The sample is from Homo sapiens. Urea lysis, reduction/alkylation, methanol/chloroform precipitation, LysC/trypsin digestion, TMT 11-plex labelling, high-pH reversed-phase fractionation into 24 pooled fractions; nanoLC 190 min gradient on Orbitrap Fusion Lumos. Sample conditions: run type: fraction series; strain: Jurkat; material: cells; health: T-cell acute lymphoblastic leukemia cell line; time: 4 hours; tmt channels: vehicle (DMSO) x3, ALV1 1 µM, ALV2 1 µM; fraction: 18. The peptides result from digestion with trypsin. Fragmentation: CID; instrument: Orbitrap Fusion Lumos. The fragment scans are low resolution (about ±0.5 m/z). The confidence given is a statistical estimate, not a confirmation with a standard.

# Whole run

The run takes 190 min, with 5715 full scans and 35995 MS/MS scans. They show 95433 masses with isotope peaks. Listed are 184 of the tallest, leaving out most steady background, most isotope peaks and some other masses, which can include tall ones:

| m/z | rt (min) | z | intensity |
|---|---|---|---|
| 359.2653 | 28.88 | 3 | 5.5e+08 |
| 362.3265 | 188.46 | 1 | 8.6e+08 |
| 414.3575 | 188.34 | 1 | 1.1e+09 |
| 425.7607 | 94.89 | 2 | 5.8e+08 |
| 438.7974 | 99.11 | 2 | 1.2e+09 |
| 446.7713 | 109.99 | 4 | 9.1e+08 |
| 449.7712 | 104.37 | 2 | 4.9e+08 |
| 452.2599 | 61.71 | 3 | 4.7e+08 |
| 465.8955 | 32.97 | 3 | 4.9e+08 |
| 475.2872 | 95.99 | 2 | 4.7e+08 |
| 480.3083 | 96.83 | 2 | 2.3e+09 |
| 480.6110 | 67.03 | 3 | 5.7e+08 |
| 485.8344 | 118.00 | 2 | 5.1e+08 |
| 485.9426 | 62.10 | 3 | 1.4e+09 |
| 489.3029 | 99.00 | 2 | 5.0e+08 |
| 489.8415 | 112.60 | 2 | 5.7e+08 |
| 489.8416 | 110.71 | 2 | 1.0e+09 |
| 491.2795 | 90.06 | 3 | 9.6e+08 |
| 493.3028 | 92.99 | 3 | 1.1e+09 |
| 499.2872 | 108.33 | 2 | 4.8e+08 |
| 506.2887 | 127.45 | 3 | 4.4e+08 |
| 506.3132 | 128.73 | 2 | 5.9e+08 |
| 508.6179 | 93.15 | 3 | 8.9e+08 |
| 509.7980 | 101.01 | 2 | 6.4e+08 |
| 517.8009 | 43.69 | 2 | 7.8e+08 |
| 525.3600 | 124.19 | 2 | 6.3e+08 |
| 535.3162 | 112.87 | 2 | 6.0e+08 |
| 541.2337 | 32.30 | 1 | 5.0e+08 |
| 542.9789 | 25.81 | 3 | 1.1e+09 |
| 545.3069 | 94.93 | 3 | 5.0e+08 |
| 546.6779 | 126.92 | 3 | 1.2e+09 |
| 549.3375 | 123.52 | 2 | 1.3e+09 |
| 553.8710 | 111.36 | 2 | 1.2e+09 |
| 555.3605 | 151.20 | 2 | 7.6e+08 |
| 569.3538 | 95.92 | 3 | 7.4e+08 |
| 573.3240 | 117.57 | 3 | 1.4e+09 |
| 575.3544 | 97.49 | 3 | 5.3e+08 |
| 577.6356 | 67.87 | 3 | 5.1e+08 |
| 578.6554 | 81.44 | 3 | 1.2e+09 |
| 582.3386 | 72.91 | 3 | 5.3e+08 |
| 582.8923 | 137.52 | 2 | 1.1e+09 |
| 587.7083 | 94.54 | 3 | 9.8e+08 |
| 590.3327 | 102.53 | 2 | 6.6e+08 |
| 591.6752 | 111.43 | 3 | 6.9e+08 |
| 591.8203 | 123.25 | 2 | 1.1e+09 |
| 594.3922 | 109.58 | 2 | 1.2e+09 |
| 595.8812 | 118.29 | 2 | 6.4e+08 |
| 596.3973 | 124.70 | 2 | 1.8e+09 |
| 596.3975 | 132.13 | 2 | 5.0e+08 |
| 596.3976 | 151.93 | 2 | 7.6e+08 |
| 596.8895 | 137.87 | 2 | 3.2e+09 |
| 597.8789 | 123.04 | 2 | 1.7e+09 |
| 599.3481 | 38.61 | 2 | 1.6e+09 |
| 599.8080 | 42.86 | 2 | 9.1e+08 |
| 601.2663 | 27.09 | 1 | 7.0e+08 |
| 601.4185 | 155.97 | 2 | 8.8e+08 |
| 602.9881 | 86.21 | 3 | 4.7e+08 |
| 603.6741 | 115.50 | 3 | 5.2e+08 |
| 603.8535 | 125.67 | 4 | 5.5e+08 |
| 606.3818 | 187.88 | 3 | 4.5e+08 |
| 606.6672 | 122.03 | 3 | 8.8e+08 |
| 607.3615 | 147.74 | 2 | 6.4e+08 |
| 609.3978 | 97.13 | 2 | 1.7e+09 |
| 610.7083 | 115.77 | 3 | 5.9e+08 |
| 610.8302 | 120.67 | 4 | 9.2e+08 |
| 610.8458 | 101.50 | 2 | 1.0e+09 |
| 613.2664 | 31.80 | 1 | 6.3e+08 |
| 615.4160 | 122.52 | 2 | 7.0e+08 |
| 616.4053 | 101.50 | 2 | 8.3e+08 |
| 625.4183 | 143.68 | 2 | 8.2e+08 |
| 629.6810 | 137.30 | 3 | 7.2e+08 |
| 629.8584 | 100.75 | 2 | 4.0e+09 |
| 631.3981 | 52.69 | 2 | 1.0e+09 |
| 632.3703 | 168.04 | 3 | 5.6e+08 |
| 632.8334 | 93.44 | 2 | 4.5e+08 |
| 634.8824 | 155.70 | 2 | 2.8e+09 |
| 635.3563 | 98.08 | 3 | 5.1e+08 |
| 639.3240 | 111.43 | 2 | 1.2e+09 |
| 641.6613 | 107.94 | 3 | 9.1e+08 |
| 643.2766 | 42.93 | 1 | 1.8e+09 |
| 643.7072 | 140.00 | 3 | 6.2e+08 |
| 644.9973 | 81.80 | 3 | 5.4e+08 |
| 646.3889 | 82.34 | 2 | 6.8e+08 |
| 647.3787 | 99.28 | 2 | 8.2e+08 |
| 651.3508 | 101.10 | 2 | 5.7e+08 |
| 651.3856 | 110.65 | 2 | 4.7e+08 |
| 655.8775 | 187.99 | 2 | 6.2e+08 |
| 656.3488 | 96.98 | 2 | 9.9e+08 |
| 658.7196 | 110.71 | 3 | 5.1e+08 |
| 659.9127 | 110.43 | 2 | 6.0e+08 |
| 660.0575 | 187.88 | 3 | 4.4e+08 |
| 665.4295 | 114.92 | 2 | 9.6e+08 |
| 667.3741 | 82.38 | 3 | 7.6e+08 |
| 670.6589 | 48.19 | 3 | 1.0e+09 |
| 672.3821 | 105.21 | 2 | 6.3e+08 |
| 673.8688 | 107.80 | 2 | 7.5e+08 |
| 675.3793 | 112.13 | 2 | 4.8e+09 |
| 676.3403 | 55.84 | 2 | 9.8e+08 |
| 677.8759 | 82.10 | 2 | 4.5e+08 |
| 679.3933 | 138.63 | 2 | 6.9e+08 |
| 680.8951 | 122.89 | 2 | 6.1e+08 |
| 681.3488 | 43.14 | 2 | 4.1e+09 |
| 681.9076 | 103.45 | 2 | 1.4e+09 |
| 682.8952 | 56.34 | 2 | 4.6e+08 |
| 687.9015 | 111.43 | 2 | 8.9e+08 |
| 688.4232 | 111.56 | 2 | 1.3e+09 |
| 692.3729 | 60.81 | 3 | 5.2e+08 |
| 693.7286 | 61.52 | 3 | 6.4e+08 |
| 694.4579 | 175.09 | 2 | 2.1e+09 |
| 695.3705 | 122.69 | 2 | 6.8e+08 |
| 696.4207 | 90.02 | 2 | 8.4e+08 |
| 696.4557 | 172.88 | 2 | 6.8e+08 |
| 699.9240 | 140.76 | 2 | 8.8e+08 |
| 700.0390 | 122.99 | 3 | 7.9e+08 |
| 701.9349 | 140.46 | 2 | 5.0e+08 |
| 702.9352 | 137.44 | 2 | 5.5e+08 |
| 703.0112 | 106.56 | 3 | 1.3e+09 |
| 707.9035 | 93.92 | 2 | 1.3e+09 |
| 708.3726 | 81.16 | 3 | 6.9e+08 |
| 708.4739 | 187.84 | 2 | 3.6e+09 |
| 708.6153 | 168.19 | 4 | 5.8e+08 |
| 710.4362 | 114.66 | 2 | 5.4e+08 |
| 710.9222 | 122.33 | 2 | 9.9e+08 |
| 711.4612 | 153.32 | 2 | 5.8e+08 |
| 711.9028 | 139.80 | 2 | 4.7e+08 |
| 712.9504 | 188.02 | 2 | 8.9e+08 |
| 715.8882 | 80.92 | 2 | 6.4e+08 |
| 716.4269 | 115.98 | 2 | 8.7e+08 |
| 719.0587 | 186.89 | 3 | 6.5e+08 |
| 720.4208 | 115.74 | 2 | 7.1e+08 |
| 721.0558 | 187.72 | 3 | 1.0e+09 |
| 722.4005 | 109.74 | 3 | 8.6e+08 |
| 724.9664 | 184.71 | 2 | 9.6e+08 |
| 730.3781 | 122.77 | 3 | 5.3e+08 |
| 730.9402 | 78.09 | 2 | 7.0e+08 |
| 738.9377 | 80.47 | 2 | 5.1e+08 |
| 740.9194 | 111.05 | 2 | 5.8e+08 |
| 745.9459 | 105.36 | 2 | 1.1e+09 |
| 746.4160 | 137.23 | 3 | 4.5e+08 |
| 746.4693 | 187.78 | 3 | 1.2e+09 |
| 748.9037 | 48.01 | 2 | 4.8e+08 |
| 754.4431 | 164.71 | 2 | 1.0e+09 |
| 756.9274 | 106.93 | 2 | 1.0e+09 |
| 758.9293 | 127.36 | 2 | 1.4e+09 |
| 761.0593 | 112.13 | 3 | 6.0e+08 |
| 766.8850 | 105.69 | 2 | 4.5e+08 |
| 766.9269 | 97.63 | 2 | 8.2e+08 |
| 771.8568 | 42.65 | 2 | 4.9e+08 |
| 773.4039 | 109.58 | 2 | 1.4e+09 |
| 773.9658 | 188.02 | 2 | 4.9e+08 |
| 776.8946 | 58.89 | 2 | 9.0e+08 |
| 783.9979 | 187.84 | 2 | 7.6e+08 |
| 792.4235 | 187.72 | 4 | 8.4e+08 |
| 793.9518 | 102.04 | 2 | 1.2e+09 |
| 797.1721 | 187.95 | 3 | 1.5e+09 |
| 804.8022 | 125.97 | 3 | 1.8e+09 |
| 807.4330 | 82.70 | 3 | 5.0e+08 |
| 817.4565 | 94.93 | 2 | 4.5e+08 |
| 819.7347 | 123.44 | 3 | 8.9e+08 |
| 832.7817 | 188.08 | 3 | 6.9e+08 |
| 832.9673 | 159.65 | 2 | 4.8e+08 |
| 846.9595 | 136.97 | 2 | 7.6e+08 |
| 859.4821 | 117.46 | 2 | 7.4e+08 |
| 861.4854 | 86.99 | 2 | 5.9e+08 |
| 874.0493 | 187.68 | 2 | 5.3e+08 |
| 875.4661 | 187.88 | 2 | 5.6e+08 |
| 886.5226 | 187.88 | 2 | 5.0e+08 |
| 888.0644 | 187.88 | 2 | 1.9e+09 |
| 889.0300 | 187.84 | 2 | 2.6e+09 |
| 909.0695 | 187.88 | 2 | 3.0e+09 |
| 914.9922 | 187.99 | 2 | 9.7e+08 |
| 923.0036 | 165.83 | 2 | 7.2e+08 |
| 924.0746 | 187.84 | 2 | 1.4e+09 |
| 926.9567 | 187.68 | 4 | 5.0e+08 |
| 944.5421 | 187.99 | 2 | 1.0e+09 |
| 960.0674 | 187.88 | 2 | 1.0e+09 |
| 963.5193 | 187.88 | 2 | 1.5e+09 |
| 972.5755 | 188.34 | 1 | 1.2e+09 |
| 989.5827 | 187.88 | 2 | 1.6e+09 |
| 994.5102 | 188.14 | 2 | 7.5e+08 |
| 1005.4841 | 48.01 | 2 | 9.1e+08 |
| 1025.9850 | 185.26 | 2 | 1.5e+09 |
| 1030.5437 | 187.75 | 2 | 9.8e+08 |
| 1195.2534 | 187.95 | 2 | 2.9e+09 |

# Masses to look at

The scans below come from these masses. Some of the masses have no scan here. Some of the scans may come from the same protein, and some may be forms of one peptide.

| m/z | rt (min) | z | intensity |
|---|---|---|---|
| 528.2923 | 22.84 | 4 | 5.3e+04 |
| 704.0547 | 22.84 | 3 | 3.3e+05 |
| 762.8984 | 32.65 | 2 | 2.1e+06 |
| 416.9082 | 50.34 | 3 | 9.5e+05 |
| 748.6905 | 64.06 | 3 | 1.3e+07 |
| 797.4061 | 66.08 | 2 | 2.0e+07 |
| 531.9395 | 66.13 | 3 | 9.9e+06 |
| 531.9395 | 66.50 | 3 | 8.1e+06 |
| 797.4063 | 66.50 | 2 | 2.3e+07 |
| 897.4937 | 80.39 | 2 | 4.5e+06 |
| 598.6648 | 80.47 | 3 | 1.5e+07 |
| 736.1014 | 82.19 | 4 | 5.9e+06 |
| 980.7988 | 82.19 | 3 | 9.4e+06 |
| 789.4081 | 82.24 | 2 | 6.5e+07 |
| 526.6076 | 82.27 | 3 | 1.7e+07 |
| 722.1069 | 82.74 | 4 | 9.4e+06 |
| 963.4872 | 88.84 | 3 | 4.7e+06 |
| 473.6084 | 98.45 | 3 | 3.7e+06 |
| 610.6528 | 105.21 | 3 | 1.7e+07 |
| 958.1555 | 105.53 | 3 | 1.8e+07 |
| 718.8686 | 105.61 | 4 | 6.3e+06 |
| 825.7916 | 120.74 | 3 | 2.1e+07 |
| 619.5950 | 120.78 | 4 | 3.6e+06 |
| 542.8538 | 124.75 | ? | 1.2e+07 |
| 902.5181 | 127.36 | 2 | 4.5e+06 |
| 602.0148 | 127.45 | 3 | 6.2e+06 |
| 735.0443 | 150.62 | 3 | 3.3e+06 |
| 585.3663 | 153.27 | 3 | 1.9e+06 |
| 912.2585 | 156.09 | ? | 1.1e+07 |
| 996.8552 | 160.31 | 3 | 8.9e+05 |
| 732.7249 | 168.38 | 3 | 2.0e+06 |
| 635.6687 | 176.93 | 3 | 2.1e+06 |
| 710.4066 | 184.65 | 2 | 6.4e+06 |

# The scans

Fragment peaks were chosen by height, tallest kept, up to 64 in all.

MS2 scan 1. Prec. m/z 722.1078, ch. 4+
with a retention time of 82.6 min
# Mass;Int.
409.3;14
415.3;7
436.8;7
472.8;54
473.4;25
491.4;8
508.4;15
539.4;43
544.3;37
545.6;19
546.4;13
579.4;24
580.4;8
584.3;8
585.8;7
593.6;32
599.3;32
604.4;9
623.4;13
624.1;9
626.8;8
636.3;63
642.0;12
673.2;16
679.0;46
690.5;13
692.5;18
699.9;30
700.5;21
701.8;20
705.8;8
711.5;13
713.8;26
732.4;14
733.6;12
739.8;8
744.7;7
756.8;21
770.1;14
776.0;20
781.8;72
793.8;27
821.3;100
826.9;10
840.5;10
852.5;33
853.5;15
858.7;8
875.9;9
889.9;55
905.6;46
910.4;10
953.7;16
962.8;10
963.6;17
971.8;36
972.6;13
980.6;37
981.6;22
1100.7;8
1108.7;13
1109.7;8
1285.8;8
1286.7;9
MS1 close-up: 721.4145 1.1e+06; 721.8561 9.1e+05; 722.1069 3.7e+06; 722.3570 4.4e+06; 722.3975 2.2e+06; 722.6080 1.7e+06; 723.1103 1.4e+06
Top hit: [TMT6plex]-QGEERDPEVELEHQQC[Carbamidomethyl]LAVFSR [firm, 99%]
Source protein: N-alpha-acetyltransferase 35, NatC auxiliary subunit (NAA35, Q5VZE5)
Annotation:
m/z 409.3: y3
m/z 508.4: y4
m/z 579.4: y5
m/z 692.5: y6
m/z 852.5: y7
m/z 980.6: y8
m/z 1108.7: y9
m/z 623.4: y10++
m/z 744.7: y12++
m/z 858.7: y14++
m/z 971.8: y16++
m/z 781.8: y19+++
m/z 415.3: b2
m/z 544.3: b3
m/z 472.8: b6++
m/z 585.8: b8++
m/z 699.9: b10++
m/z 756.8: b11++
m/z 821.3: b12++
m/z 889.9: b13++
m/z 593.6: b13+++
m/z 953.7: b14++
m/z 636.3: b14+++
m/z 770.1: b17+++
m/z 679.0: b15+++ or y11-H2O++
m/z 580.4: y5 M+1
m/z 853.5: y7 M+1
m/z 981.6: y8 M+1
m/z 1109.7: y9 M+1

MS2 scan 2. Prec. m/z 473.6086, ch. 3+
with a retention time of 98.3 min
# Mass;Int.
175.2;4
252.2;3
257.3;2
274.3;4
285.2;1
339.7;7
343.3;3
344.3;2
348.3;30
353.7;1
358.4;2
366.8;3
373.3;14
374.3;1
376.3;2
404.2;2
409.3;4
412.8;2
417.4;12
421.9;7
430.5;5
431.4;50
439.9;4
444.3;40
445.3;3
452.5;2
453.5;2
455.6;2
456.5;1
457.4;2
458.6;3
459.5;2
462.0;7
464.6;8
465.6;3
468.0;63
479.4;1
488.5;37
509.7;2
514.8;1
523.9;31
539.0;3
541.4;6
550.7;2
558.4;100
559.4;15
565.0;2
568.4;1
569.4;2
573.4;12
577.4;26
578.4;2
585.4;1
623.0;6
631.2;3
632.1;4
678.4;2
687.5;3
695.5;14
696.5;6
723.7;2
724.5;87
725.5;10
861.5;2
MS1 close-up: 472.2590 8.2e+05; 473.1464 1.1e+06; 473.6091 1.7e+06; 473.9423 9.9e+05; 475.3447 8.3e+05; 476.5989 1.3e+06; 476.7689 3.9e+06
Top hit: [TMT6plex]-ISFFHNAVVR [firm, 99%]
Source protein: DnaJ homolog subfamily C member 16 (DNAJC16, Q9Y2G8)
Annotation:
m/z 175.2: y1
m/z 274.3: y2
m/z 373.3: y3
m/z 444.3: y4
m/z 558.4: y5
m/z 695.5: y6
m/z 348.3: y6++
m/z 421.9: y7++
m/z 539.0: y9++
m/z 343.3: b1
m/z 430.5: b2
m/z 577.4: b3
m/z 724.5: b4
m/z 861.5: b5
m/z 431.4: b5++
m/z 488.5: b6++
m/z 523.9: b7++
m/z 573.4: b8++
m/z 623.0: b9++
m/z 678.4: y6-NH3
m/z 468.0: prec-H2O+++
m/z 374.3: y3 M+1
m/z 445.3: y4 M+1
m/z 578.4: b3 M+1
m/z 725.5: b4 M+1

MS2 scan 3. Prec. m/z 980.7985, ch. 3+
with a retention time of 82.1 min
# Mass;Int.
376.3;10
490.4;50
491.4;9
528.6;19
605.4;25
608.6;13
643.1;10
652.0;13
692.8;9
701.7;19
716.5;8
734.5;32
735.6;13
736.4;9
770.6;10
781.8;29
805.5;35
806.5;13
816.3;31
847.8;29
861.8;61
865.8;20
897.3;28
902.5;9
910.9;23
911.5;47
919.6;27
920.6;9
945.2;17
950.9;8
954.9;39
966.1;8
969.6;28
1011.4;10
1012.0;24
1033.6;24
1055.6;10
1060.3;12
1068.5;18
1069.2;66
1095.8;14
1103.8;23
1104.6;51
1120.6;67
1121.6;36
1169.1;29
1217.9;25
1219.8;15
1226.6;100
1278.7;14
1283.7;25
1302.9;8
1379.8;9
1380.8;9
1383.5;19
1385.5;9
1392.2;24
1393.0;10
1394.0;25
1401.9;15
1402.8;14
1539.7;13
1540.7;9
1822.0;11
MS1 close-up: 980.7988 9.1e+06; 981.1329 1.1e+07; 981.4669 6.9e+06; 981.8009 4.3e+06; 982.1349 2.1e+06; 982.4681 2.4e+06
Top hit: [TMT6plex]-RPIGSWEC[Carbamidomethyl]SVC[Carbamidomethyl]C[Carbamidomethyl]VSNNAEDNK[TMT6plex] [firm, 99%]
Source protein: Nuclear pore complex protein Nup153 (NUP153, P49790)
Annotation:
m/z 376.3: y1
m/z 490.4: y2
m/z 605.4: y3
m/z 734.5: y4
m/z 805.5: y5
m/z 919.6: y6
m/z 1033.6: y7
m/z 1120.6: y8
m/z 1219.8: y9
m/z 1379.8: y10
m/z 1539.7: y11
m/z 770.6: y11++
m/z 1055.6: b7
m/z 528.6: b7++
m/z 608.6: b8++
m/z 652.0: b9++
m/z 1401.9: b10
m/z 701.7: b10++
m/z 781.8: b11++
m/z 861.8: b12++
m/z 910.9: b13++
m/z 954.9: b14++
m/z 1011.4: b15++
m/z 1068.5: b16++
m/z 716.5: y4-H2O
m/z 491.4: y2 M+1
m/z 735.6: y4 M+1
m/z 806.5: y5 M+1
m/z 920.6: y6 M+1
m/z 1121.6: y8 M+1
m/z 1380.8: y10 M+1
m/z 1402.8: b10 M+1
m/z 1540.7: y11 M+1

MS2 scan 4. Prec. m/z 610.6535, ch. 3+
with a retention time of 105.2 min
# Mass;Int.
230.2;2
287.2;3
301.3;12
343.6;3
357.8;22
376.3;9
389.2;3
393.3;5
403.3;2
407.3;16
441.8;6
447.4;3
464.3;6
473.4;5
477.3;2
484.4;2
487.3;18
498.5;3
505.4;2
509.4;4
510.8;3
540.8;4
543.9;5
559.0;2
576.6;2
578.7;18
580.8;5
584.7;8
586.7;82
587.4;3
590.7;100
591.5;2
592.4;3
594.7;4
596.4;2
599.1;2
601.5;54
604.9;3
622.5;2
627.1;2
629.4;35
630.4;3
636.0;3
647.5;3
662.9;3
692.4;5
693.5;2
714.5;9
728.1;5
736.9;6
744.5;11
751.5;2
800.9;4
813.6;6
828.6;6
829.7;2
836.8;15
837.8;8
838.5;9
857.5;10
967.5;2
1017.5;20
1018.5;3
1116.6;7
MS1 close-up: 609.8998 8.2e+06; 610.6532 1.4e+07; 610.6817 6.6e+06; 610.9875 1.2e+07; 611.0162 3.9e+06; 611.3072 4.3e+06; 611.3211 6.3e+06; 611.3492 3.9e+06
Top hit: [TMT6plex]-AYHLVC[Carbamidomethyl]LDPELDR [firm, 99%]
Source protein: Chromodomain-helicase-DNA-binding protein 3 (CHD3, Q12873)
Annotation:
m/z 403.3: y3
m/z 629.4: y5
m/z 744.5: y6
m/z 857.5: y7
m/z 1017.5: y8
m/z 509.4: y8++
m/z 1116.6: y9
m/z 559.0: y9++
m/z 301.3: b1
m/z 464.3: b2
m/z 357.8: b4++
m/z 813.6: b5
m/z 407.3: b5++
m/z 487.3: b6++
m/z 543.9: b7++
m/z 828.6: b12++
m/z 592.4: b8-H2O++
m/z 601.5: b8++ or b3
m/z 714.5: b4 or b10++
m/z 630.4: y5 M+1
m/z 1018.5: y8 M+1

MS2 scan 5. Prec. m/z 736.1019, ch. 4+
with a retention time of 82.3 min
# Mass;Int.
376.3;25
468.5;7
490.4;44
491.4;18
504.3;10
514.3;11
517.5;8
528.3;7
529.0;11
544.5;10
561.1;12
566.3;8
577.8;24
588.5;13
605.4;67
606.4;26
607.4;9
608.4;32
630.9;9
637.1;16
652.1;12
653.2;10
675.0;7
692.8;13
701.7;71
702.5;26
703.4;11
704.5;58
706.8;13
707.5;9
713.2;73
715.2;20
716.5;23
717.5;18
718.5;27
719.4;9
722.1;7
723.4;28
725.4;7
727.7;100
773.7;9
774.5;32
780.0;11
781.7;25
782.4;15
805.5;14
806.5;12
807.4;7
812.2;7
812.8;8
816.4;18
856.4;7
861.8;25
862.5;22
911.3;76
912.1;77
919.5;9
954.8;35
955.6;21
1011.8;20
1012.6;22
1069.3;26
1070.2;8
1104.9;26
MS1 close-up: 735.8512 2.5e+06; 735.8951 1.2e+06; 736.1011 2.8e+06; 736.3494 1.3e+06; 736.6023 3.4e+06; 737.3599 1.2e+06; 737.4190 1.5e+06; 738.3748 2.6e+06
Top hit: [TMT6plex]-RPIGSWEC[Carbamidomethyl]SVC[Carbamidomethyl]C[Carbamidomethyl]VSNNAEDNK[TMT6plex] as its M+1 isotope [firm, 98%]
Source protein: Nuclear pore complex protein Nup153 (NUP153, P49790)
Annotation:
m/z 376.3: y1
m/z 490.4: y2
m/z 605.4: y3
m/z 805.5: y5
m/z 919.5: y6
m/z 517.5: y7++
m/z 528.3: b7++
m/z 608.4: b8++
m/z 652.1: b9++
m/z 701.7: b10++
m/z 781.7: b11++
m/z 861.8: b12++
m/z 911.3: b13++
m/z 954.8: b14++
m/z 1011.8: b15++
m/z 716.5: y4-H2O
m/z 723.4: b5-NH3
m/z 491.4: y2 M+1
m/z 606.4: y3 M+1

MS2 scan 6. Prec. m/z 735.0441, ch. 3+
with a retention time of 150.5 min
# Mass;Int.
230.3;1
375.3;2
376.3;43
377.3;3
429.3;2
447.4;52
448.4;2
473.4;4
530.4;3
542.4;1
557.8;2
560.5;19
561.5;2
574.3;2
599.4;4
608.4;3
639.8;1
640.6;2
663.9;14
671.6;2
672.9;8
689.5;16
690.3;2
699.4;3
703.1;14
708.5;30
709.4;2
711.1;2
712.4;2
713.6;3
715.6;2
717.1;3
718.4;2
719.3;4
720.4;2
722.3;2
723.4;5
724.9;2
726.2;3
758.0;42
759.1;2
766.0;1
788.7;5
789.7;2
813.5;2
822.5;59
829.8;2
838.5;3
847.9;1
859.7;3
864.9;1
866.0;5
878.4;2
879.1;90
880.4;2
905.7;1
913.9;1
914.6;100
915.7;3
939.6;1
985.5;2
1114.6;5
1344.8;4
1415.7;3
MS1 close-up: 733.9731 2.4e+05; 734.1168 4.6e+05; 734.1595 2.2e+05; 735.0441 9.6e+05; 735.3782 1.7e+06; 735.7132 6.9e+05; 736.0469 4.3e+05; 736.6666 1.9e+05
Top hit: [TMT6plex]-DSENYFETEAVEIAK[TMT6plex] [firm, 99%]
Source protein: Breast cancer type 2 susceptibility protein (BRCA2, P51587)
Annotation:
m/z 376.3: y1
m/z 447.4: y2
m/z 560.5: y3
m/z 689.5: y4
m/z 788.7: y5
m/z 859.7: y6
m/z 838.5: b5
m/z 985.5: b6
m/z 1114.6: b7
m/z 608.4: b8++
m/z 1344.8: b9
m/z 672.9: b9++
m/z 1415.7: b10
m/z 708.5: b10++
m/z 758.0: b11++
m/z 879.1: b13++
m/z 914.6: b14++
m/z 429.3: y2-H2O
m/z 671.6: y4-H2O
m/z 599.4: b8-H2O++
m/z 663.9: b9-H2O++
m/z 699.4: b10-H2O++
m/z 377.3: y1 M+1
m/z 448.4: y2 M+1
m/z 789.7: y5 M+1

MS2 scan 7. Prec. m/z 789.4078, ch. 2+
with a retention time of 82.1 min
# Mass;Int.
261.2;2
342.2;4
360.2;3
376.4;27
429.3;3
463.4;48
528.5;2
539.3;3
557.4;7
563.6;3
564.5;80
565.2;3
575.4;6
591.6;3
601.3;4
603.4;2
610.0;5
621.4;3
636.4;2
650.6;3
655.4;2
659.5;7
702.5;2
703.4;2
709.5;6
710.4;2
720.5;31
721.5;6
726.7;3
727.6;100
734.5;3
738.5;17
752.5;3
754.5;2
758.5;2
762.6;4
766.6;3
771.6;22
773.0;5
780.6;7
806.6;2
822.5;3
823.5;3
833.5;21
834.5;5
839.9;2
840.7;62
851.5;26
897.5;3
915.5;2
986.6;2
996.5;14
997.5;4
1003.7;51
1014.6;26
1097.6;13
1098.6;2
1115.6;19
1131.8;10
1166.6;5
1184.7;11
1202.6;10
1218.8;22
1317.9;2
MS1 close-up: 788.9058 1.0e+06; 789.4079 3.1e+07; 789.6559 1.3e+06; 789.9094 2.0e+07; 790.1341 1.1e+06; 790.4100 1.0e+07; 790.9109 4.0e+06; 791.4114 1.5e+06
Top hit: EMVSQYLYTSK[TMT6plex] [firm, 99%]
Source protein: Protein diaphanous homolog 1 (DIAPH1, O60610)
Annotation:
m/z 376.4: y1
m/z 463.4: y2
m/z 564.5: y3
m/z 727.6: y4
m/z 840.7: y5
m/z 1003.7: y6
m/z 1131.8: y7
m/z 1218.8: y8
m/z 610.0: y8++
m/z 1317.9: y9
m/z 659.5: y9++
m/z 261.2: b2
m/z 360.2: b3
m/z 575.4: b5
m/z 738.5: b6
m/z 851.5: b7
m/z 1014.6: b8
m/z 1115.6: b9
m/z 1202.6: b10
m/z 709.5: y4-H2O
m/z 822.5: y5-H2O
m/z 342.2: b3-H2O
m/z 429.3: b4-H2O
m/z 557.4: b5-H2O
m/z 720.5: b6-H2O
m/z 833.5: b7-H2O
m/z 996.5: b8-H2O
m/z 1097.6: b9-H2O
m/z 1184.7: b10-H2O
m/z 780.6: prec-H2O++

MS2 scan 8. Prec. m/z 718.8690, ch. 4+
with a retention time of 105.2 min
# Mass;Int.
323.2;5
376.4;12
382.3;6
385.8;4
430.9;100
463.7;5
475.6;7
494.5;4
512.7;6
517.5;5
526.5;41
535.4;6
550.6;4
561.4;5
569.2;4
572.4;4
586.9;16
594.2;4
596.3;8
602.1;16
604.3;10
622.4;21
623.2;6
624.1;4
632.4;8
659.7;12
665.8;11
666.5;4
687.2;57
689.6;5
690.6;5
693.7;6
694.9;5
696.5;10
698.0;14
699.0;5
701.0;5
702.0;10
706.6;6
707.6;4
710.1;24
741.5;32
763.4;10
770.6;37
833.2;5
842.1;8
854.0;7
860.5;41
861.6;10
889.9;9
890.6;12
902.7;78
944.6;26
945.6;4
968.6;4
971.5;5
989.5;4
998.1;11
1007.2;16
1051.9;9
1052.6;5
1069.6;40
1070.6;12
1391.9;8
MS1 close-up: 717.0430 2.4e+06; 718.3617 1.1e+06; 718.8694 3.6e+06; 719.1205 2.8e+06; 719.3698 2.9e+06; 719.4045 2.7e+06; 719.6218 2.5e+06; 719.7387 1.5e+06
Top hit: [TMT6plex]-ATLGPTPTTPPQPPDPSQPPPGPMQH [firm, 99%]
Source protein: E3 ubiquitin-protein ligase PPP1R11 (PPP1R11, O60927)
Annotation:
m/z 569.2: y5
m/z 763.4: y7
m/z 382.3: y7++
m/z 860.5: y8
m/z 430.9: y8++
m/z 586.9: y11++
m/z 741.5: y14++
m/z 854.0: y16++
m/z 902.7: y17++
m/z 1051.9: y20++
m/z 572.4: b4
m/z 770.6: b6
m/z 968.6: b8
m/z 1069.6: b9
m/z 1391.9: b12
m/z 696.5: b12++
m/z 1007.2: b18++
m/z 971.5: y9-NH3
m/z 842.1: b15-H2O++
m/z 890.6: b16-H2O++
m/z 998.1: b18-H2O++
m/z 861.6: y8 M+1
m/z 1070.6: b9 M+1

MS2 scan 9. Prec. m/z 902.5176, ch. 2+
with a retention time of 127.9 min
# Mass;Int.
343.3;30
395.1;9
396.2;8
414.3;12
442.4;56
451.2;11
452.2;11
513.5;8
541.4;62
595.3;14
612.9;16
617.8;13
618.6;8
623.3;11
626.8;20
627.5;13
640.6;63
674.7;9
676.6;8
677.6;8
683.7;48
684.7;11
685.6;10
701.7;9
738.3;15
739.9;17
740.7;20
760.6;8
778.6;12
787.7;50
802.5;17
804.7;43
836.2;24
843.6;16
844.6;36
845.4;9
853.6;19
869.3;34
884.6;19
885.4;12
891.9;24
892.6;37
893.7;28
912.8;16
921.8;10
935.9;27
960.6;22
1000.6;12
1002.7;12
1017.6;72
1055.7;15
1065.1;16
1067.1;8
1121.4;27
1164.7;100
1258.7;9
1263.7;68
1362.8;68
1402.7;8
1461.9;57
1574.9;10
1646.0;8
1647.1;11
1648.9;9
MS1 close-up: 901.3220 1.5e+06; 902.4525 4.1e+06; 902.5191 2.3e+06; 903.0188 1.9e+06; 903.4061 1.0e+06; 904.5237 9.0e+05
Top hit: [TMT6plex]-LVVVFGGTGAQGGSVAR [firm, 99%]
Source protein: NmrA-like family domain-containing protein 1 (NMRAL1, Q9HBL8)
Annotation:
m/z 802.5: y9
m/z 452.2: y10++
m/z 960.6: y11
m/z 1017.6: y12
m/z 1164.7: y13
m/z 1263.7: y14
m/z 1362.8: y15
m/z 1461.9: y16
m/z 343.3: b1
m/z 442.4: b2
m/z 541.4: b3
m/z 640.6: b4
m/z 787.7: b5
m/z 844.6: b6
m/z 1002.7: b8
m/z 1258.7: b11
m/z 1000.6: y12-NH3
m/z 513.5: a3
m/z 414.3: a2 or y4-H2O

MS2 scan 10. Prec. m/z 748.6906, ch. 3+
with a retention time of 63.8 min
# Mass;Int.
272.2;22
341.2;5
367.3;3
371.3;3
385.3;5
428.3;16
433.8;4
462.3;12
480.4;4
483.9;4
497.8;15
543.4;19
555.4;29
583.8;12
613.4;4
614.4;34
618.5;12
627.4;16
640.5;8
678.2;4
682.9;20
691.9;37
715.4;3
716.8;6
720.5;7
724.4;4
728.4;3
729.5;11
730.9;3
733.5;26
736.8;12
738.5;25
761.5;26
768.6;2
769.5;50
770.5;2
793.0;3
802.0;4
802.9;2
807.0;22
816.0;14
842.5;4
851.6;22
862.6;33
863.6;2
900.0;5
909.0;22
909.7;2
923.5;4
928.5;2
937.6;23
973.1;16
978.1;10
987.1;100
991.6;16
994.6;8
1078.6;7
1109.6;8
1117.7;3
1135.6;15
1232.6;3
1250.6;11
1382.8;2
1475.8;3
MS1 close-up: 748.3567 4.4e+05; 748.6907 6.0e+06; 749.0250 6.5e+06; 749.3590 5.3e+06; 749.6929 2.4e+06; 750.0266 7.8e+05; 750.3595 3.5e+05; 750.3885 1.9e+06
Top hit: [TMT6plex]-HLC[Carbamidomethyl]EPGADGSETFADGVPR [firm, 99%]
Source protein: Chromodomain-helicase-DNA-binding protein 3 (CHD3, Q12873)
Annotation:
m/z 272.2: y2
m/z 371.3: y3
m/z 428.3: y4
m/z 543.4: y5
m/z 614.4: y6
m/z 761.5: y7
m/z 862.6: y8
m/z 991.6: y9
m/z 1078.6: y10
m/z 1135.6: y11
m/z 1250.6: y12
m/z 1475.8: y15
m/z 738.5: y15++
m/z 367.3: b1
m/z 480.4: b2
m/z 640.5: b3
m/z 769.5: b4
m/z 385.3: b4++
m/z 433.8: b5++
m/z 923.5: b6
m/z 994.6: b7
m/z 497.8: b7++
m/z 1109.6: b8
m/z 555.4: b8++
m/z 583.8: b9++
m/z 627.4: b10++
m/z 1382.8: b11
m/z 691.9: b11++
m/z 816.0: b13++
m/z 851.6: b14++
m/z 909.0: b15++
m/z 937.6: b16++
m/z 987.1: b17++
m/z 1117.7: y11-H2O
m/z 1232.6: y12-H2O
m/z 729.5: y15-H2O++
m/z 618.5: b10-H2O++
m/z 682.9: b11-H2O++
m/z 733.5: b12-H2O++
m/z 807.0: b13-H2O++
m/z 842.5: b14-H2O++
m/z 900.0: b15-H2O++
m/z 928.5: b16-H2O++
m/z 978.1: b17-H2O++
m/z 462.3: b6++ or b2-H2O
m/z 770.5: b4 M+1
m/z 863.6: y8 M+1

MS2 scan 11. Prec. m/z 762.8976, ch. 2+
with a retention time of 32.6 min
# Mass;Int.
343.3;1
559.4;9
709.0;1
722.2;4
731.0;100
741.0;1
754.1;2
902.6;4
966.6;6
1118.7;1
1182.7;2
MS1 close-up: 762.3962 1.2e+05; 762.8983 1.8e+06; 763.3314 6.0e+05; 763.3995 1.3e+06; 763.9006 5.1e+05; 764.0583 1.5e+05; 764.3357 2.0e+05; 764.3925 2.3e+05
Top hit: [TMT6plex]-LTDNQTSTM[Oxidation]IR [good, 90%]
Source protein: Protein argonaute-2 (AGO2, Q9UKV8)
Annotation:
m/z 966.6: y8
m/z 1182.7: y10
m/z 343.3: b1
m/z 559.4: b3
m/z 902.6: b6
m/z 754.1: prec-H2O++

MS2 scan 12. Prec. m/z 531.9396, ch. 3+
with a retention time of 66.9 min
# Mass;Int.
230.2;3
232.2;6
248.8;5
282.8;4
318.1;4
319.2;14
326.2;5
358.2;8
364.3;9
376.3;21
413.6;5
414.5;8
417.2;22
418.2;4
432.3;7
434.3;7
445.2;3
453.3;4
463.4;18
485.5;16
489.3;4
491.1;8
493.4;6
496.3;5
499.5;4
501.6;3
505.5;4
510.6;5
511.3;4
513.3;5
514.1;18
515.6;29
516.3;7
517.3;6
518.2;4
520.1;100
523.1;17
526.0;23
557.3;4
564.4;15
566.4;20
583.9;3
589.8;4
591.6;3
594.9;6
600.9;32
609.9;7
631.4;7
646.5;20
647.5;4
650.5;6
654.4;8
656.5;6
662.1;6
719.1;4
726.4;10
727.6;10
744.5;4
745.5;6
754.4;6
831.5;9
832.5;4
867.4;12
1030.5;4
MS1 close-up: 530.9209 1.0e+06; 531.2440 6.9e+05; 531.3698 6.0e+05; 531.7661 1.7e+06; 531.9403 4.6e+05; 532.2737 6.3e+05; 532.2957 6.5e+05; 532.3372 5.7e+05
Compared with scan 7, the neutral mass is about 16.00 Da heavier. Shared peaks include scan 7's y1, y2, y3 and y4. Moved by the same mass: scan 7's b6 to 754.4, b7 to 867.4, b8 to 1030.5.
Top hit: EM[Oxidation]VSQYLYTSK[TMT6plex] [firm, 99%]
Source protein: Protein diaphanous homolog 1 (DIAPH1, O60610)
Annotation:
m/z 376.3: y1
m/z 463.4: y2
m/z 564.4: y3
m/z 282.8: y3++
m/z 727.6: y4
m/z 364.3: y4++
m/z 754.4: b6
m/z 867.4: b7
m/z 434.3: b7++
m/z 1030.5: b8
m/z 358.2: b3-H2O
m/z 445.2: b4-H2O
m/z 566.4: y7++ or b9++
m/z 600.9: b10-H2O++ or y8-H2O++
m/z 526.0: prec-H2O+++

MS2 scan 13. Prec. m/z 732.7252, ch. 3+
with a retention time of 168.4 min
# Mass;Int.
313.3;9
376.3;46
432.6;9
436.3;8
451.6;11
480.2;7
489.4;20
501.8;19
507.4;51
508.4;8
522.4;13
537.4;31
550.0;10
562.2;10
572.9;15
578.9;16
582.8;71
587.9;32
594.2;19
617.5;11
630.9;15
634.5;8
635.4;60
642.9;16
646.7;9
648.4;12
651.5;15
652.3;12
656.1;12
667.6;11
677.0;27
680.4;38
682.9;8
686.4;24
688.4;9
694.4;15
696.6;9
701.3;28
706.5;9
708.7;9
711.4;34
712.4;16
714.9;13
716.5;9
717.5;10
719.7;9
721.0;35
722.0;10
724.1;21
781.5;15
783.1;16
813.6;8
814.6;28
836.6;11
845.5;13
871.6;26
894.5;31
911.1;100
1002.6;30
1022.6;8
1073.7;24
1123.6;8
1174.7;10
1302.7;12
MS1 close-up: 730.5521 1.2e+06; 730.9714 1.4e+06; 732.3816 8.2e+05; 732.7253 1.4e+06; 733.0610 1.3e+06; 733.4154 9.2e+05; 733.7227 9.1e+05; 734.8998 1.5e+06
Top hit: [TMT6plex]-VGDTVLGMATQC[Carbamidomethyl]VQMK[TMT6plex] [firm, 99%]
Source protein: Protein argonaute-2 (AGO2, Q9UKV8)
Annotation:
m/z 376.3: y1
m/z 507.4: y2
m/z 635.4: y3
m/z 894.5: y5
m/z 1022.6: y6
m/z 1123.6: y7
m/z 701.3: b5
m/z 814.6: b6
m/z 871.6: b7
m/z 436.3: b7++
m/z 1002.6: b8
m/z 501.8: b8++
m/z 1073.7: b9
m/z 537.4: b9++
m/z 1174.7: b10
m/z 587.9: b10++
m/z 1302.7: b11
m/z 781.5: b13++
m/z 845.5: b14++
m/z 911.1: b15++
m/z 489.4: y2-H2O
m/z 617.5: y3-H2O
m/z 716.5: y4-H2O
m/z 717.5: y4-NH3
m/z 682.9: y10-H2O++
m/z 578.9: b10-H2O++
m/z 642.9: b11-H2O++
m/z 836.6: b14-H2O++
m/z 508.4: y2 M+1

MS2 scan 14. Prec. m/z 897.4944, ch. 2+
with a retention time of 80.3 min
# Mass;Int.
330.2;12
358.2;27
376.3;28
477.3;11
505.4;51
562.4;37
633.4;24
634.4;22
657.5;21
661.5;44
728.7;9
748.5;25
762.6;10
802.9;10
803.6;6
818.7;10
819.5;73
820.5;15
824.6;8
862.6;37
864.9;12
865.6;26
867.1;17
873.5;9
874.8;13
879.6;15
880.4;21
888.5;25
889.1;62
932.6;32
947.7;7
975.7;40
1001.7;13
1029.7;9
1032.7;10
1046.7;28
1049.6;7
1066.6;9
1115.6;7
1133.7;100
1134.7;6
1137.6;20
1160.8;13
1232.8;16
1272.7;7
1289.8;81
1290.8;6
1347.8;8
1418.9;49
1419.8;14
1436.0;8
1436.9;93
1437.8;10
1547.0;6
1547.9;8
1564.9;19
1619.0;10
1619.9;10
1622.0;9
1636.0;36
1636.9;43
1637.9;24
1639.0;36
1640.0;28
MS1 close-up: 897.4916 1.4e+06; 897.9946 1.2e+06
Top hit: [TMT6plex]-QFGVSNLGQEEK[TMT6plex] [firm, 99%]
Source protein: Nuclear pore complex protein Nup153 (NUP153, P49790)
Annotation:
m/z 376.3: y1
m/z 762.6: y4
m/z 819.5: y5
m/z 932.6: y6
m/z 1046.7: y7
m/z 1133.7: y8
m/z 1232.8: y9
m/z 1289.8: y10
m/z 1436.9: y11
m/z 358.2: b1
m/z 562.4: b3
m/z 661.5: b4
m/z 748.5: b5
m/z 862.6: b6
m/z 975.7: b7
m/z 1032.7: b8
m/z 1160.8: b9
m/z 1418.9: b11
m/z 1029.7: y7-NH3
m/z 1115.6: y8-H2O
m/z 330.2: a1
m/z 477.3: a2
m/z 633.4: a4
m/z 947.7: a7
m/z 505.4: y2 or b2
m/z 888.5: prec-H2O++
m/z 820.5: y5 M+1
m/z 1134.7: y8 M+1
m/z 1290.8: y10 M+1
m/z 1437.8: y11 M+1

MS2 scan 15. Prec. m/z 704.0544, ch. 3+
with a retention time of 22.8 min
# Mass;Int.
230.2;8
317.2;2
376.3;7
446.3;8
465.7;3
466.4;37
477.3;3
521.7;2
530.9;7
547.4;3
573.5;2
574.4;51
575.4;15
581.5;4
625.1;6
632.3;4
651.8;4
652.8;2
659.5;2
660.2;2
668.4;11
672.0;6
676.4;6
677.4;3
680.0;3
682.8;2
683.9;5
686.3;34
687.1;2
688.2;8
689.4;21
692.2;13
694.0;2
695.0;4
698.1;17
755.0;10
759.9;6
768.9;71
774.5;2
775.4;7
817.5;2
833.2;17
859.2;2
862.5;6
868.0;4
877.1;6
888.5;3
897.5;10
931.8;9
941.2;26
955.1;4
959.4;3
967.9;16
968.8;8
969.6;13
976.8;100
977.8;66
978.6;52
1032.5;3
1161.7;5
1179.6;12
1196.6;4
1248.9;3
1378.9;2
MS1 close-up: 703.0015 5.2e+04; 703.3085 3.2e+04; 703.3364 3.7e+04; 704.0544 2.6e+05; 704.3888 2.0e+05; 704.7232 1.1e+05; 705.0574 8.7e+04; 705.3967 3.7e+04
Top hit: [TMT6plex]-SEEEASSTEK[TMT6plex]PTK[TMT6plex] [firm, 99%]
Source protein: Nucleolar protein 12 (NOL12, Q9UGY1)
Annotation:
m/z 376.3: y1
m/z 477.3: y2
m/z 574.4: y3
m/z 931.8: y4
m/z 530.9: y5++
m/z 1161.7: y6
m/z 1248.9: y7
m/z 625.1: y7++
m/z 668.4: y8++
m/z 833.2: y11++
m/z 897.5: y12++
m/z 317.2: b1
m/z 446.3: b2
m/z 775.4: b5
m/z 862.5: b6
m/z 1179.6: b9
m/z 817.5: b11++
m/z 868.0: b12++
m/z 659.5: y8-H2O++
m/z 695.0: y9-H2O++
m/z 888.5: y12-H2O++
m/z 547.4: a3
m/z 676.4: a4
m/z 466.4: b7-H2O++ or y4++
m/z 768.9: b10++ or y10++
m/z 698.1: prec-H2O+++

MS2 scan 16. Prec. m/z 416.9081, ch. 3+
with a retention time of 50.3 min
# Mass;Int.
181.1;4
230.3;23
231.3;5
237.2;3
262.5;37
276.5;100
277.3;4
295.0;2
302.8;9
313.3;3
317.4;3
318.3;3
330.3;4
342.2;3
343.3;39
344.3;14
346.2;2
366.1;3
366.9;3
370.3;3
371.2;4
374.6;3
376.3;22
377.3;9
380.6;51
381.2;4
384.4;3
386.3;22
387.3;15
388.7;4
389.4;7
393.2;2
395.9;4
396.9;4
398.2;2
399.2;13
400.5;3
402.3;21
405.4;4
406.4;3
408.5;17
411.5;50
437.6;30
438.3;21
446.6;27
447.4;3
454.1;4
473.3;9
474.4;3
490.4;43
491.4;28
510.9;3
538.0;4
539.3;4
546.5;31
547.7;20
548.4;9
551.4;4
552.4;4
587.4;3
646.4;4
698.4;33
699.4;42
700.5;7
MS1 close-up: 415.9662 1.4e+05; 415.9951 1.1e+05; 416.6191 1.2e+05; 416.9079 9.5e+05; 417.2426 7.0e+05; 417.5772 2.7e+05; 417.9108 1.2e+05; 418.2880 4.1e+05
Top hit: unknown

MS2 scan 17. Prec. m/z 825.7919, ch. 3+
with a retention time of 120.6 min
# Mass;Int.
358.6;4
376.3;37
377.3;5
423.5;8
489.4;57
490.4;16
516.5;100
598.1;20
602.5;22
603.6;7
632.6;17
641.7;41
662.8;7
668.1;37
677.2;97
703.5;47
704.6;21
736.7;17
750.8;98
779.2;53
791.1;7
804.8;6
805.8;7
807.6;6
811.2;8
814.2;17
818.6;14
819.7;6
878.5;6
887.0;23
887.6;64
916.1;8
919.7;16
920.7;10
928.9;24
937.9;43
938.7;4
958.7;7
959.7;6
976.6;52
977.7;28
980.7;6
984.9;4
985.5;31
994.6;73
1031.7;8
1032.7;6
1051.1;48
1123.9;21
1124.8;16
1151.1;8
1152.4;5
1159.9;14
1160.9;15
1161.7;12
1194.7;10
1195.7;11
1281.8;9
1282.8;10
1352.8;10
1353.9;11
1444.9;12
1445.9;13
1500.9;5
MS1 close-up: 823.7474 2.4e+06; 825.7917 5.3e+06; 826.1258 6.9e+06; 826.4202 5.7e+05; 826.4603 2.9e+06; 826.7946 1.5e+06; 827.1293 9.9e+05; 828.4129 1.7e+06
Top hit: [TMT6plex]-K[TMT6plex]EEADYSAFGTDTLIK[TMT6plex] [firm, 99%]
Source protein: Partitioning defective 6 homolog beta (PARD6B, Q9BYG5)
Annotation:
m/z 376.3: y1
m/z 489.4: y2
m/z 602.5: y3
m/z 703.5: y4
m/z 818.6: y5
m/z 919.7: y6
m/z 976.6: y7
m/z 1444.9: y11
m/z 423.5: b3++
m/z 1031.7: b5
m/z 516.5: b5++
m/z 1352.8: b8
m/z 677.2: b8++
m/z 750.8: b9++
m/z 779.2: b10++
m/z 887.0: b12++
m/z 937.9: b13++
m/z 958.7: y7-H2O
m/z 668.1: b8-H2O++
m/z 598.1: y9++ or b6++
m/z 632.6: y10-H2O++ or b7-H2O++
m/z 641.7: y10++ or b7++
m/z 1194.7: b6 or y9
m/z 1281.8: y10 or b7
m/z 377.3: y1 M+1
m/z 490.4: y2 M+1
m/z 603.6: y3 M+1
m/z 704.6: y4 M+1
m/z 819.7: y5 M+1
m/z 920.7: y6 M+1
m/z 977.7: y7 M+1
m/z 1032.7: b5 M+1
m/z 1445.9: y11 M+1

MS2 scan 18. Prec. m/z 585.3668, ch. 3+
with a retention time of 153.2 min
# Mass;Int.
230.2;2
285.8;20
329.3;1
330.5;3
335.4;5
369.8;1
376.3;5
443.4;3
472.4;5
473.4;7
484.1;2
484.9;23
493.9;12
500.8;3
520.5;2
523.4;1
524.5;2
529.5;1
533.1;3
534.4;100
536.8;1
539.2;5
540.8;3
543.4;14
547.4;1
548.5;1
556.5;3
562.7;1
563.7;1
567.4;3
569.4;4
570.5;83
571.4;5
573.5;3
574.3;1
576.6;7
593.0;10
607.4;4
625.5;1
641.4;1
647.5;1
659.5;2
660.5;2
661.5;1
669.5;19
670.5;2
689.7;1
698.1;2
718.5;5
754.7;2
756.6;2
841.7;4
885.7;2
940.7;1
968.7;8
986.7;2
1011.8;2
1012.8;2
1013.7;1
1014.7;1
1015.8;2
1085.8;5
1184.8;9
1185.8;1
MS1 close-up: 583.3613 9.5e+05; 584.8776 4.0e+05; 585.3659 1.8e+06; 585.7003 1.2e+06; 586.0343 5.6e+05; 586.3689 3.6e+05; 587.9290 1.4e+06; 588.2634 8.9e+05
Top hit: [TMT6plex]-NLVSIETVVPPK[TMT6plex] [firm, 99%]
Source protein: Breast cancer type 2 susceptibility protein (BRCA2, P51587)
Annotation:
m/z 376.3: y1
m/z 473.4: y2
m/z 570.5: y3
m/z 285.8: y3++
m/z 669.5: y4
m/z 335.4: y4++
m/z 756.6: b5
m/z 443.4: b6++
m/z 986.7: b7
m/z 493.9: b7++
m/z 1085.8: b8
m/z 543.4: b8++
m/z 1184.8: b9
m/z 593.0: b9++
m/z 968.7: b7-H2O
m/z 484.9: b7-H2O++
m/z 534.4: b8-H2O++
m/z 571.4: y3 M+1
m/z 670.5: y4 M+1
m/z 1185.8: b9 M+1

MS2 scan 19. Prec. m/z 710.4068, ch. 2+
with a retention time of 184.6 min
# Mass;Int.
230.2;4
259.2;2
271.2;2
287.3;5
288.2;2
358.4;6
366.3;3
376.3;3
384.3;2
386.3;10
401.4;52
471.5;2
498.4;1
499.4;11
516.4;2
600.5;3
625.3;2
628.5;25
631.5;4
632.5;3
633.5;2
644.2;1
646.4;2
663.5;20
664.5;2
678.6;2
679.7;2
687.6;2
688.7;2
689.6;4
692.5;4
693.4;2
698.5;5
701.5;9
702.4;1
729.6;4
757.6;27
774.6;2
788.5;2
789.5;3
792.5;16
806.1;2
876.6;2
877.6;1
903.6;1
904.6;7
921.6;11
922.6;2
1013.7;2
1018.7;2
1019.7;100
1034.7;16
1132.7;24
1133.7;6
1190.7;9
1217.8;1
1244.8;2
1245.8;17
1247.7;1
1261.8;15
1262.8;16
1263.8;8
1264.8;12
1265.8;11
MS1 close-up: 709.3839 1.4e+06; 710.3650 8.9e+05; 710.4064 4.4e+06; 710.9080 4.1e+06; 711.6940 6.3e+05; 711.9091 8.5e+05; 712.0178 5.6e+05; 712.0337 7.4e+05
Top hit: [TMT6plex]-GVLEEFDLIR [firm, 99%]
Source protein: Breast cancer type 2 susceptibility protein (BRCA2, P51587)
Annotation:
m/z 401.4: y3
m/z 516.4: y4
m/z 663.5: y5
m/z 792.5: y6
m/z 921.6: y7
m/z 1034.7: y8
m/z 287.3: b1
m/z 386.3: b2
m/z 628.5: b4
m/z 757.6: b5
m/z 904.6: b6
m/z 1019.7: b7
m/z 1132.7: b8
m/z 1245.8: b9
m/z 271.2: y2-NH3
m/z 384.3: y3-NH3
m/z 358.4: a2
m/z 471.5: a3
m/z 600.5: a4
m/z 729.6: a5
m/z 499.4: b3 or y4-NH3
m/z 701.5: prec-H2O++
m/z 664.5: y5 M+1
m/z 922.6: y7 M+1

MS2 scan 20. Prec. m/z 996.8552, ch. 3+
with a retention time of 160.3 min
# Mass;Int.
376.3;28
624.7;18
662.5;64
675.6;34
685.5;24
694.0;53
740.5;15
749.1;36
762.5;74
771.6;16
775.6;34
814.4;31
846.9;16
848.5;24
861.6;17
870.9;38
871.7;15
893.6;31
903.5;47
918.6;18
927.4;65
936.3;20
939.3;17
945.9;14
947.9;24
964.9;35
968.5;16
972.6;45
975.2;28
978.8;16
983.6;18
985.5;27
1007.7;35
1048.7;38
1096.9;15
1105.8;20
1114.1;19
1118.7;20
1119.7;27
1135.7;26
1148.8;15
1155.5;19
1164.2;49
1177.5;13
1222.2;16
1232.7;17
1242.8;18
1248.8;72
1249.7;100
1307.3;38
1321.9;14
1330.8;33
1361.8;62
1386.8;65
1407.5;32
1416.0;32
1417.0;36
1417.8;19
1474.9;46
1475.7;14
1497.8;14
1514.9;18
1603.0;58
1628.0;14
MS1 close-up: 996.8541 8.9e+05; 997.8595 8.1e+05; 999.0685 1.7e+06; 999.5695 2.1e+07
Top hit: [TMT6plex]-VFADIQSEEILQHNQNMSGLEK[TMT6plex] [firm, 99%]
Source protein: Breast cancer type 2 susceptibility protein (BRCA2, P51587)
Annotation:
m/z 376.3: y1
m/z 675.6: y4
m/z 762.5: y5
m/z 893.6: y6
m/z 1007.7: y7
m/z 1135.7: y8
m/z 1249.7: y9
m/z 1386.8: y10
m/z 694.0: y10++
m/z 1514.9: y11
m/z 1628.0: y12
m/z 814.4: y12++
m/z 1164.2: y18++
m/z 1330.8: y21++
m/z 662.5: b4
m/z 775.6: b5
m/z 903.5: b6
m/z 1119.7: b8
m/z 1248.8: b9
m/z 1361.8: b10
m/z 1474.9: b11
m/z 1603.0: b12
m/z 1048.7: b16++
m/z 1114.1: b17++
m/z 1242.8: b20++
m/z 1307.3: b21++
m/z 1118.7: y8-NH3
m/z 1232.7: y9-NH3
m/z 1497.8: y11-NH3
m/z 1321.9: y21-H2O++
m/z 972.6: b7-H2O
m/z 861.6: b13-H2O++
m/z 918.6: b14-H2O++
m/z 1148.8: b18-H2O++
m/z 870.9: b13++ or y13++

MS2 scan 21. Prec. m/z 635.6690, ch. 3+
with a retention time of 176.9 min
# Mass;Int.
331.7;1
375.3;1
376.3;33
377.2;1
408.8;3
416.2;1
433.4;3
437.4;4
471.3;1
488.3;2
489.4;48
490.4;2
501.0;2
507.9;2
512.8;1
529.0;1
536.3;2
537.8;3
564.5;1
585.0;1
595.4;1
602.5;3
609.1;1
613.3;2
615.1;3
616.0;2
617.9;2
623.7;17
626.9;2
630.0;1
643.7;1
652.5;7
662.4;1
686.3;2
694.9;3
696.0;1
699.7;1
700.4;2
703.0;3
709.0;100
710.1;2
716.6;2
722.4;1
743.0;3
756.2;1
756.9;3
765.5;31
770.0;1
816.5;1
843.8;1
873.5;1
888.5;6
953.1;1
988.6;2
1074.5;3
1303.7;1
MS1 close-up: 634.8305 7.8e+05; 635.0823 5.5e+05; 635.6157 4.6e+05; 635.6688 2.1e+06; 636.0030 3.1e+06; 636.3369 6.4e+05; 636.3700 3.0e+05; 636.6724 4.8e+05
Top hit: [TMT6plex]-NWNDEWDNLIK[TMT6plex] [firm, 99%]
Source protein: Tumor necrosis factor alpha-induced protein 3 (TNFAIP3, P21580)
Annotation:
m/z 376.3: y1
m/z 489.4: y2
m/z 602.5: y3
m/z 888.5: b5
m/z 1074.5: b6
m/z 537.8: b6++
m/z 652.5: b8++
m/z 709.0: b9++
m/z 765.5: b10++
m/z 377.2: y1 M+1
m/z 490.4: y2 M+1

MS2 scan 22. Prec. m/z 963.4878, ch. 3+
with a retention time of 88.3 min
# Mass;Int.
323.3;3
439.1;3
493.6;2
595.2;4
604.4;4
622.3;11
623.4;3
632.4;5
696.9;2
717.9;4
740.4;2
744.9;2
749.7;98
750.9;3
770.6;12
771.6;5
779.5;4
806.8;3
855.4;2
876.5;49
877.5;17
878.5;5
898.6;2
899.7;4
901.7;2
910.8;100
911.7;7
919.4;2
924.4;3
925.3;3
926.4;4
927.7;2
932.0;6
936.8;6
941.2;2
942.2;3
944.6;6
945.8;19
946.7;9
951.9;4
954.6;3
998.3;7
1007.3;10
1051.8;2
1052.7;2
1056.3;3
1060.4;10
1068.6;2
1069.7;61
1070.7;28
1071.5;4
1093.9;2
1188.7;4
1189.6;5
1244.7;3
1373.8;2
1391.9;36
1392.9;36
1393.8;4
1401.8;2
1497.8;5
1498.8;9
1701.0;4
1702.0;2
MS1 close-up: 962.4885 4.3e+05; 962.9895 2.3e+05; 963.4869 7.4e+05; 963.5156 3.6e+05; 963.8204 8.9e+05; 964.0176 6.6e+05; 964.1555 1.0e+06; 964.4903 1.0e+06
Against scan 8, this peptide measures about 15.99 Da heavier. The peaks in common include scan 8's b6, b9, b12 and b18++. Shifted by that mass, divided by the ion's charge: that scan's y7 to 779.5, y8 to 876.5, y14++ to 749.7, y17++ to 910.8.
Top hit: [TMT6plex]-ATLGPTPTTPPQPPDPSQPPPGPM[Oxidation]QH [tentative, 60%] or something unlisted [tentative, 40%]
Source protein: E3 ubiquitin-protein ligase PPP1R11 (PPP1R11, O60927), if the peptide is right
Annotation:
m/z 779.5: y7
m/z 876.5: y8
m/z 1188.7: y11
m/z 1497.8: y14
m/z 749.7: y14++
m/z 910.8: y17++
m/z 1060.4: y20++
m/z 770.6: b6
m/z 1069.7: b9
m/z 1391.9: b12
m/z 1701.0: b15
m/z 899.7: b16++
m/z 1007.3: b18++
m/z 740.4: y14-H2O++
m/z 998.3: b18-H2O++
m/z 771.6: b6 M+1
m/z 877.5: y8 M+1
m/z 1070.7: b9 M+1
m/z 1392.9: b12 M+1
m/z 1702.0: b15 M+1

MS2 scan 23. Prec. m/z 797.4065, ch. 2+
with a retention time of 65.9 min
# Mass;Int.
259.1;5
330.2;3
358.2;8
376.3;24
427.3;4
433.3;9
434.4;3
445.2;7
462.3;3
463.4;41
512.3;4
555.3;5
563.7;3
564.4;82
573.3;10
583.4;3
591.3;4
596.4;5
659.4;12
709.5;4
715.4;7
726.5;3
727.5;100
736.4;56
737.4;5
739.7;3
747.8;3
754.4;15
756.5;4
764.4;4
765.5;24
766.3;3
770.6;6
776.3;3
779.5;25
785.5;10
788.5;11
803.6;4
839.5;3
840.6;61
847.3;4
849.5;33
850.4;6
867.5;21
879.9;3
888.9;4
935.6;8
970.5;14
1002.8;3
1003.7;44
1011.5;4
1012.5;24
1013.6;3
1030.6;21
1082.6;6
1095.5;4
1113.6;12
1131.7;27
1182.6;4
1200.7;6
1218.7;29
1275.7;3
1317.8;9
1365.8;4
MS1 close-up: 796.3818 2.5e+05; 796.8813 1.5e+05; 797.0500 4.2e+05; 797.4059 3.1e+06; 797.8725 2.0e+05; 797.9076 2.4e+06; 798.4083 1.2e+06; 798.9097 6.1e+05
The same neutral mass as scan 12, in a different charge state. Shared peaks include scan 12's b6, b7, b8, y2, y3 and y4.
Top hit: EM[Oxidation]VSQYLYTSK[TMT6plex] [firm, 99%]
Source protein: Protein diaphanous homolog 1 (DIAPH1, O60610)
Annotation:
m/z 463.4: y2
m/z 564.4: y3
m/z 727.5: y4
m/z 840.6: y5
m/z 1003.7: y6
m/z 1131.7: y7
m/z 1218.7: y8
m/z 1317.8: y9
m/z 659.4: y9++
m/z 591.3: b5
m/z 754.4: b6
m/z 867.5: b7
m/z 1030.6: b8
m/z 709.5: y4-H2O
m/z 259.1: b2-H2O
m/z 358.2: b3-H2O
m/z 445.2: b4-H2O
m/z 573.3: b5-H2O
m/z 736.4: b6-H2O
m/z 849.5: b7-H2O
m/z 1012.5: b8-H2O
m/z 1113.6: b9-H2O
m/z 839.5: a7
m/z 376.3: b3 or y1
m/z 788.5: prec-H2O++

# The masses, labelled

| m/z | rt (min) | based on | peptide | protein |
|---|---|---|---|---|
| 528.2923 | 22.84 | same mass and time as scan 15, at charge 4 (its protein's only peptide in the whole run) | [TMT6plex]-SEEEASSTEK[TMT6plex]PTK[TMT6plex] | NOL12 (rests on one peptide) |
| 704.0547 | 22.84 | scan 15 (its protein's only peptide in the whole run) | [TMT6plex]-SEEEASSTEK[TMT6plex]PTK[TMT6plex] | NOL12 (rests on one peptide) |
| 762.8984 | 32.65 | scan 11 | [TMT6plex]-LTDNQTSTM[Oxidation]IR | AGO2 |
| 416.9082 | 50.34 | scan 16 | unknown | - |
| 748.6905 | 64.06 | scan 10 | [TMT6plex]-HLC[Carbamidomethyl]EPGADGSETFADGVPR | CHD3 |
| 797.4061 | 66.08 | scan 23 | EM[Oxidation]VSQYLYTSK[TMT6plex] | DIAPH1 |
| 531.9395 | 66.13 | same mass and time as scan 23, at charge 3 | EM[Oxidation]VSQYLYTSK[TMT6plex] | DIAPH1 |
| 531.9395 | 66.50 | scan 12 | EM[Oxidation]VSQYLYTSK[TMT6plex] | DIAPH1 |
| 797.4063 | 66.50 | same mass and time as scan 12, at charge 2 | EM[Oxidation]VSQYLYTSK[TMT6plex] | DIAPH1 |
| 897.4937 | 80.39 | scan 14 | [TMT6plex]-QFGVSNLGQEEK[TMT6plex] | NUP153 |
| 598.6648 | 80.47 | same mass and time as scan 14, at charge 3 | [TMT6plex]-QFGVSNLGQEEK[TMT6plex] | NUP153 |
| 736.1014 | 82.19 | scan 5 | [TMT6plex]-RPIGSWEC[Carbamidomethyl]SVC[Carbamidomethyl]C[Carbamidomethyl]VSNNAEDNK[TMT6plex] as its M+1 isotope | NUP153 |
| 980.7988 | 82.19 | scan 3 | [TMT6plex]-RPIGSWEC[Carbamidomethyl]SVC[Carbamidomethyl]C[Carbamidomethyl]VSNNAEDNK[TMT6plex] | NUP153 |
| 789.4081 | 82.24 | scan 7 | EMVSQYLYTSK[TMT6plex] | DIAPH1 |
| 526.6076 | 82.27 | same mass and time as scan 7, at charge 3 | EMVSQYLYTSK[TMT6plex] | DIAPH1 |
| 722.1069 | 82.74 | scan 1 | [TMT6plex]-QGEERDPEVELEHQQC[Carbamidomethyl]LAVFSR | NAA35 |
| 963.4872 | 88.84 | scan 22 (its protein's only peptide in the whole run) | [TMT6plex]-ATLGPTPTTPPQPPDPSQPPPGPM[Oxidation]QH (uncertain) | PPP1R11, if the peptide is right (rests on one peptide) |
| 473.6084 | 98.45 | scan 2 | [TMT6plex]-ISFFHNAVVR | DNAJC16 |
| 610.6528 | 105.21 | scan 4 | [TMT6plex]-AYHLVC[Carbamidomethyl]LDPELDR | CHD3 |
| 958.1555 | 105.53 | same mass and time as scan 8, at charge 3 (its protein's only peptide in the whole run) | [TMT6plex]-ATLGPTPTTPPQPPDPSQPPPGPMQH | PPP1R11 (rests on one peptide) |
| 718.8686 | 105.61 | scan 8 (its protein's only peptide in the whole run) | [TMT6plex]-ATLGPTPTTPPQPPDPSQPPPGPMQH | PPP1R11 (rests on one peptide) |
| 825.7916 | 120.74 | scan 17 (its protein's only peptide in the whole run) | [TMT6plex]-K[TMT6plex]EEADYSAFGTDTLIK[TMT6plex] | PARD6B (rests on one peptide) |
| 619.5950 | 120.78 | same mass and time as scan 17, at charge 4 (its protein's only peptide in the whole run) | [TMT6plex]-K[TMT6plex]EEADYSAFGTDTLIK[TMT6plex] | PARD6B (rests on one peptide) |
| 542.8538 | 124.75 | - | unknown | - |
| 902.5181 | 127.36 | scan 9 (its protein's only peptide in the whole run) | [TMT6plex]-LVVVFGGTGAQGGSVAR | NMRAL1 (rests on one peptide) |
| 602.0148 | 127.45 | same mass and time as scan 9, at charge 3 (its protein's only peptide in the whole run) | [TMT6plex]-LVVVFGGTGAQGGSVAR | NMRAL1 (rests on one peptide) |
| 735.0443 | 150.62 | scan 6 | [TMT6plex]-DSENYFETEAVEIAK[TMT6plex] | BRCA2 |
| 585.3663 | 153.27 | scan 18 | [TMT6plex]-NLVSIETVVPPK[TMT6plex] | BRCA2 |
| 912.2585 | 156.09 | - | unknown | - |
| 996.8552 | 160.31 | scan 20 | [TMT6plex]-VFADIQSEEILQHNQNMSGLEK[TMT6plex] | BRCA2 |
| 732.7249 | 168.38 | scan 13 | [TMT6plex]-VGDTVLGMATQC[Carbamidomethyl]VQMK[TMT6plex] | AGO2 |
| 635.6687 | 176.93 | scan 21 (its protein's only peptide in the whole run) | [TMT6plex]-NWNDEWDNLIK[TMT6plex] | TNFAIP3 (rests on one peptide) |
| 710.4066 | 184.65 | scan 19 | [TMT6plex]-GVLEEFDLIR | BRCA2 |

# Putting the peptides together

- Scans 3, 5 and 14: 2 peptides of Nuclear pore complex protein Nup153 (NUP153, P49790). These scans cover residues 792-812 and 999-1010 of its 1475 residues.
- Scans 4 and 10: 2 peptides of Chromodomain-helicase-DNA-binding protein 3 (CHD3, Q12873). These scans cover residues 400-412 and 1462-1480 of its 2000 residues.
- Scans 6, 18, 19 and 20: 4 peptides of Breast cancer type 2 susceptibility protein (BRCA2, P51587). These scans cover residues 1603-1614, 1920-1941, 2078-2087 and 2218-2232 of its 3418 residues.
- Scans 11 and 13: 2 peptides of Protein argonaute-2 (AGO2, Q9UKV8). These scans cover residues 356-366 and 535-550 of its 859 residues.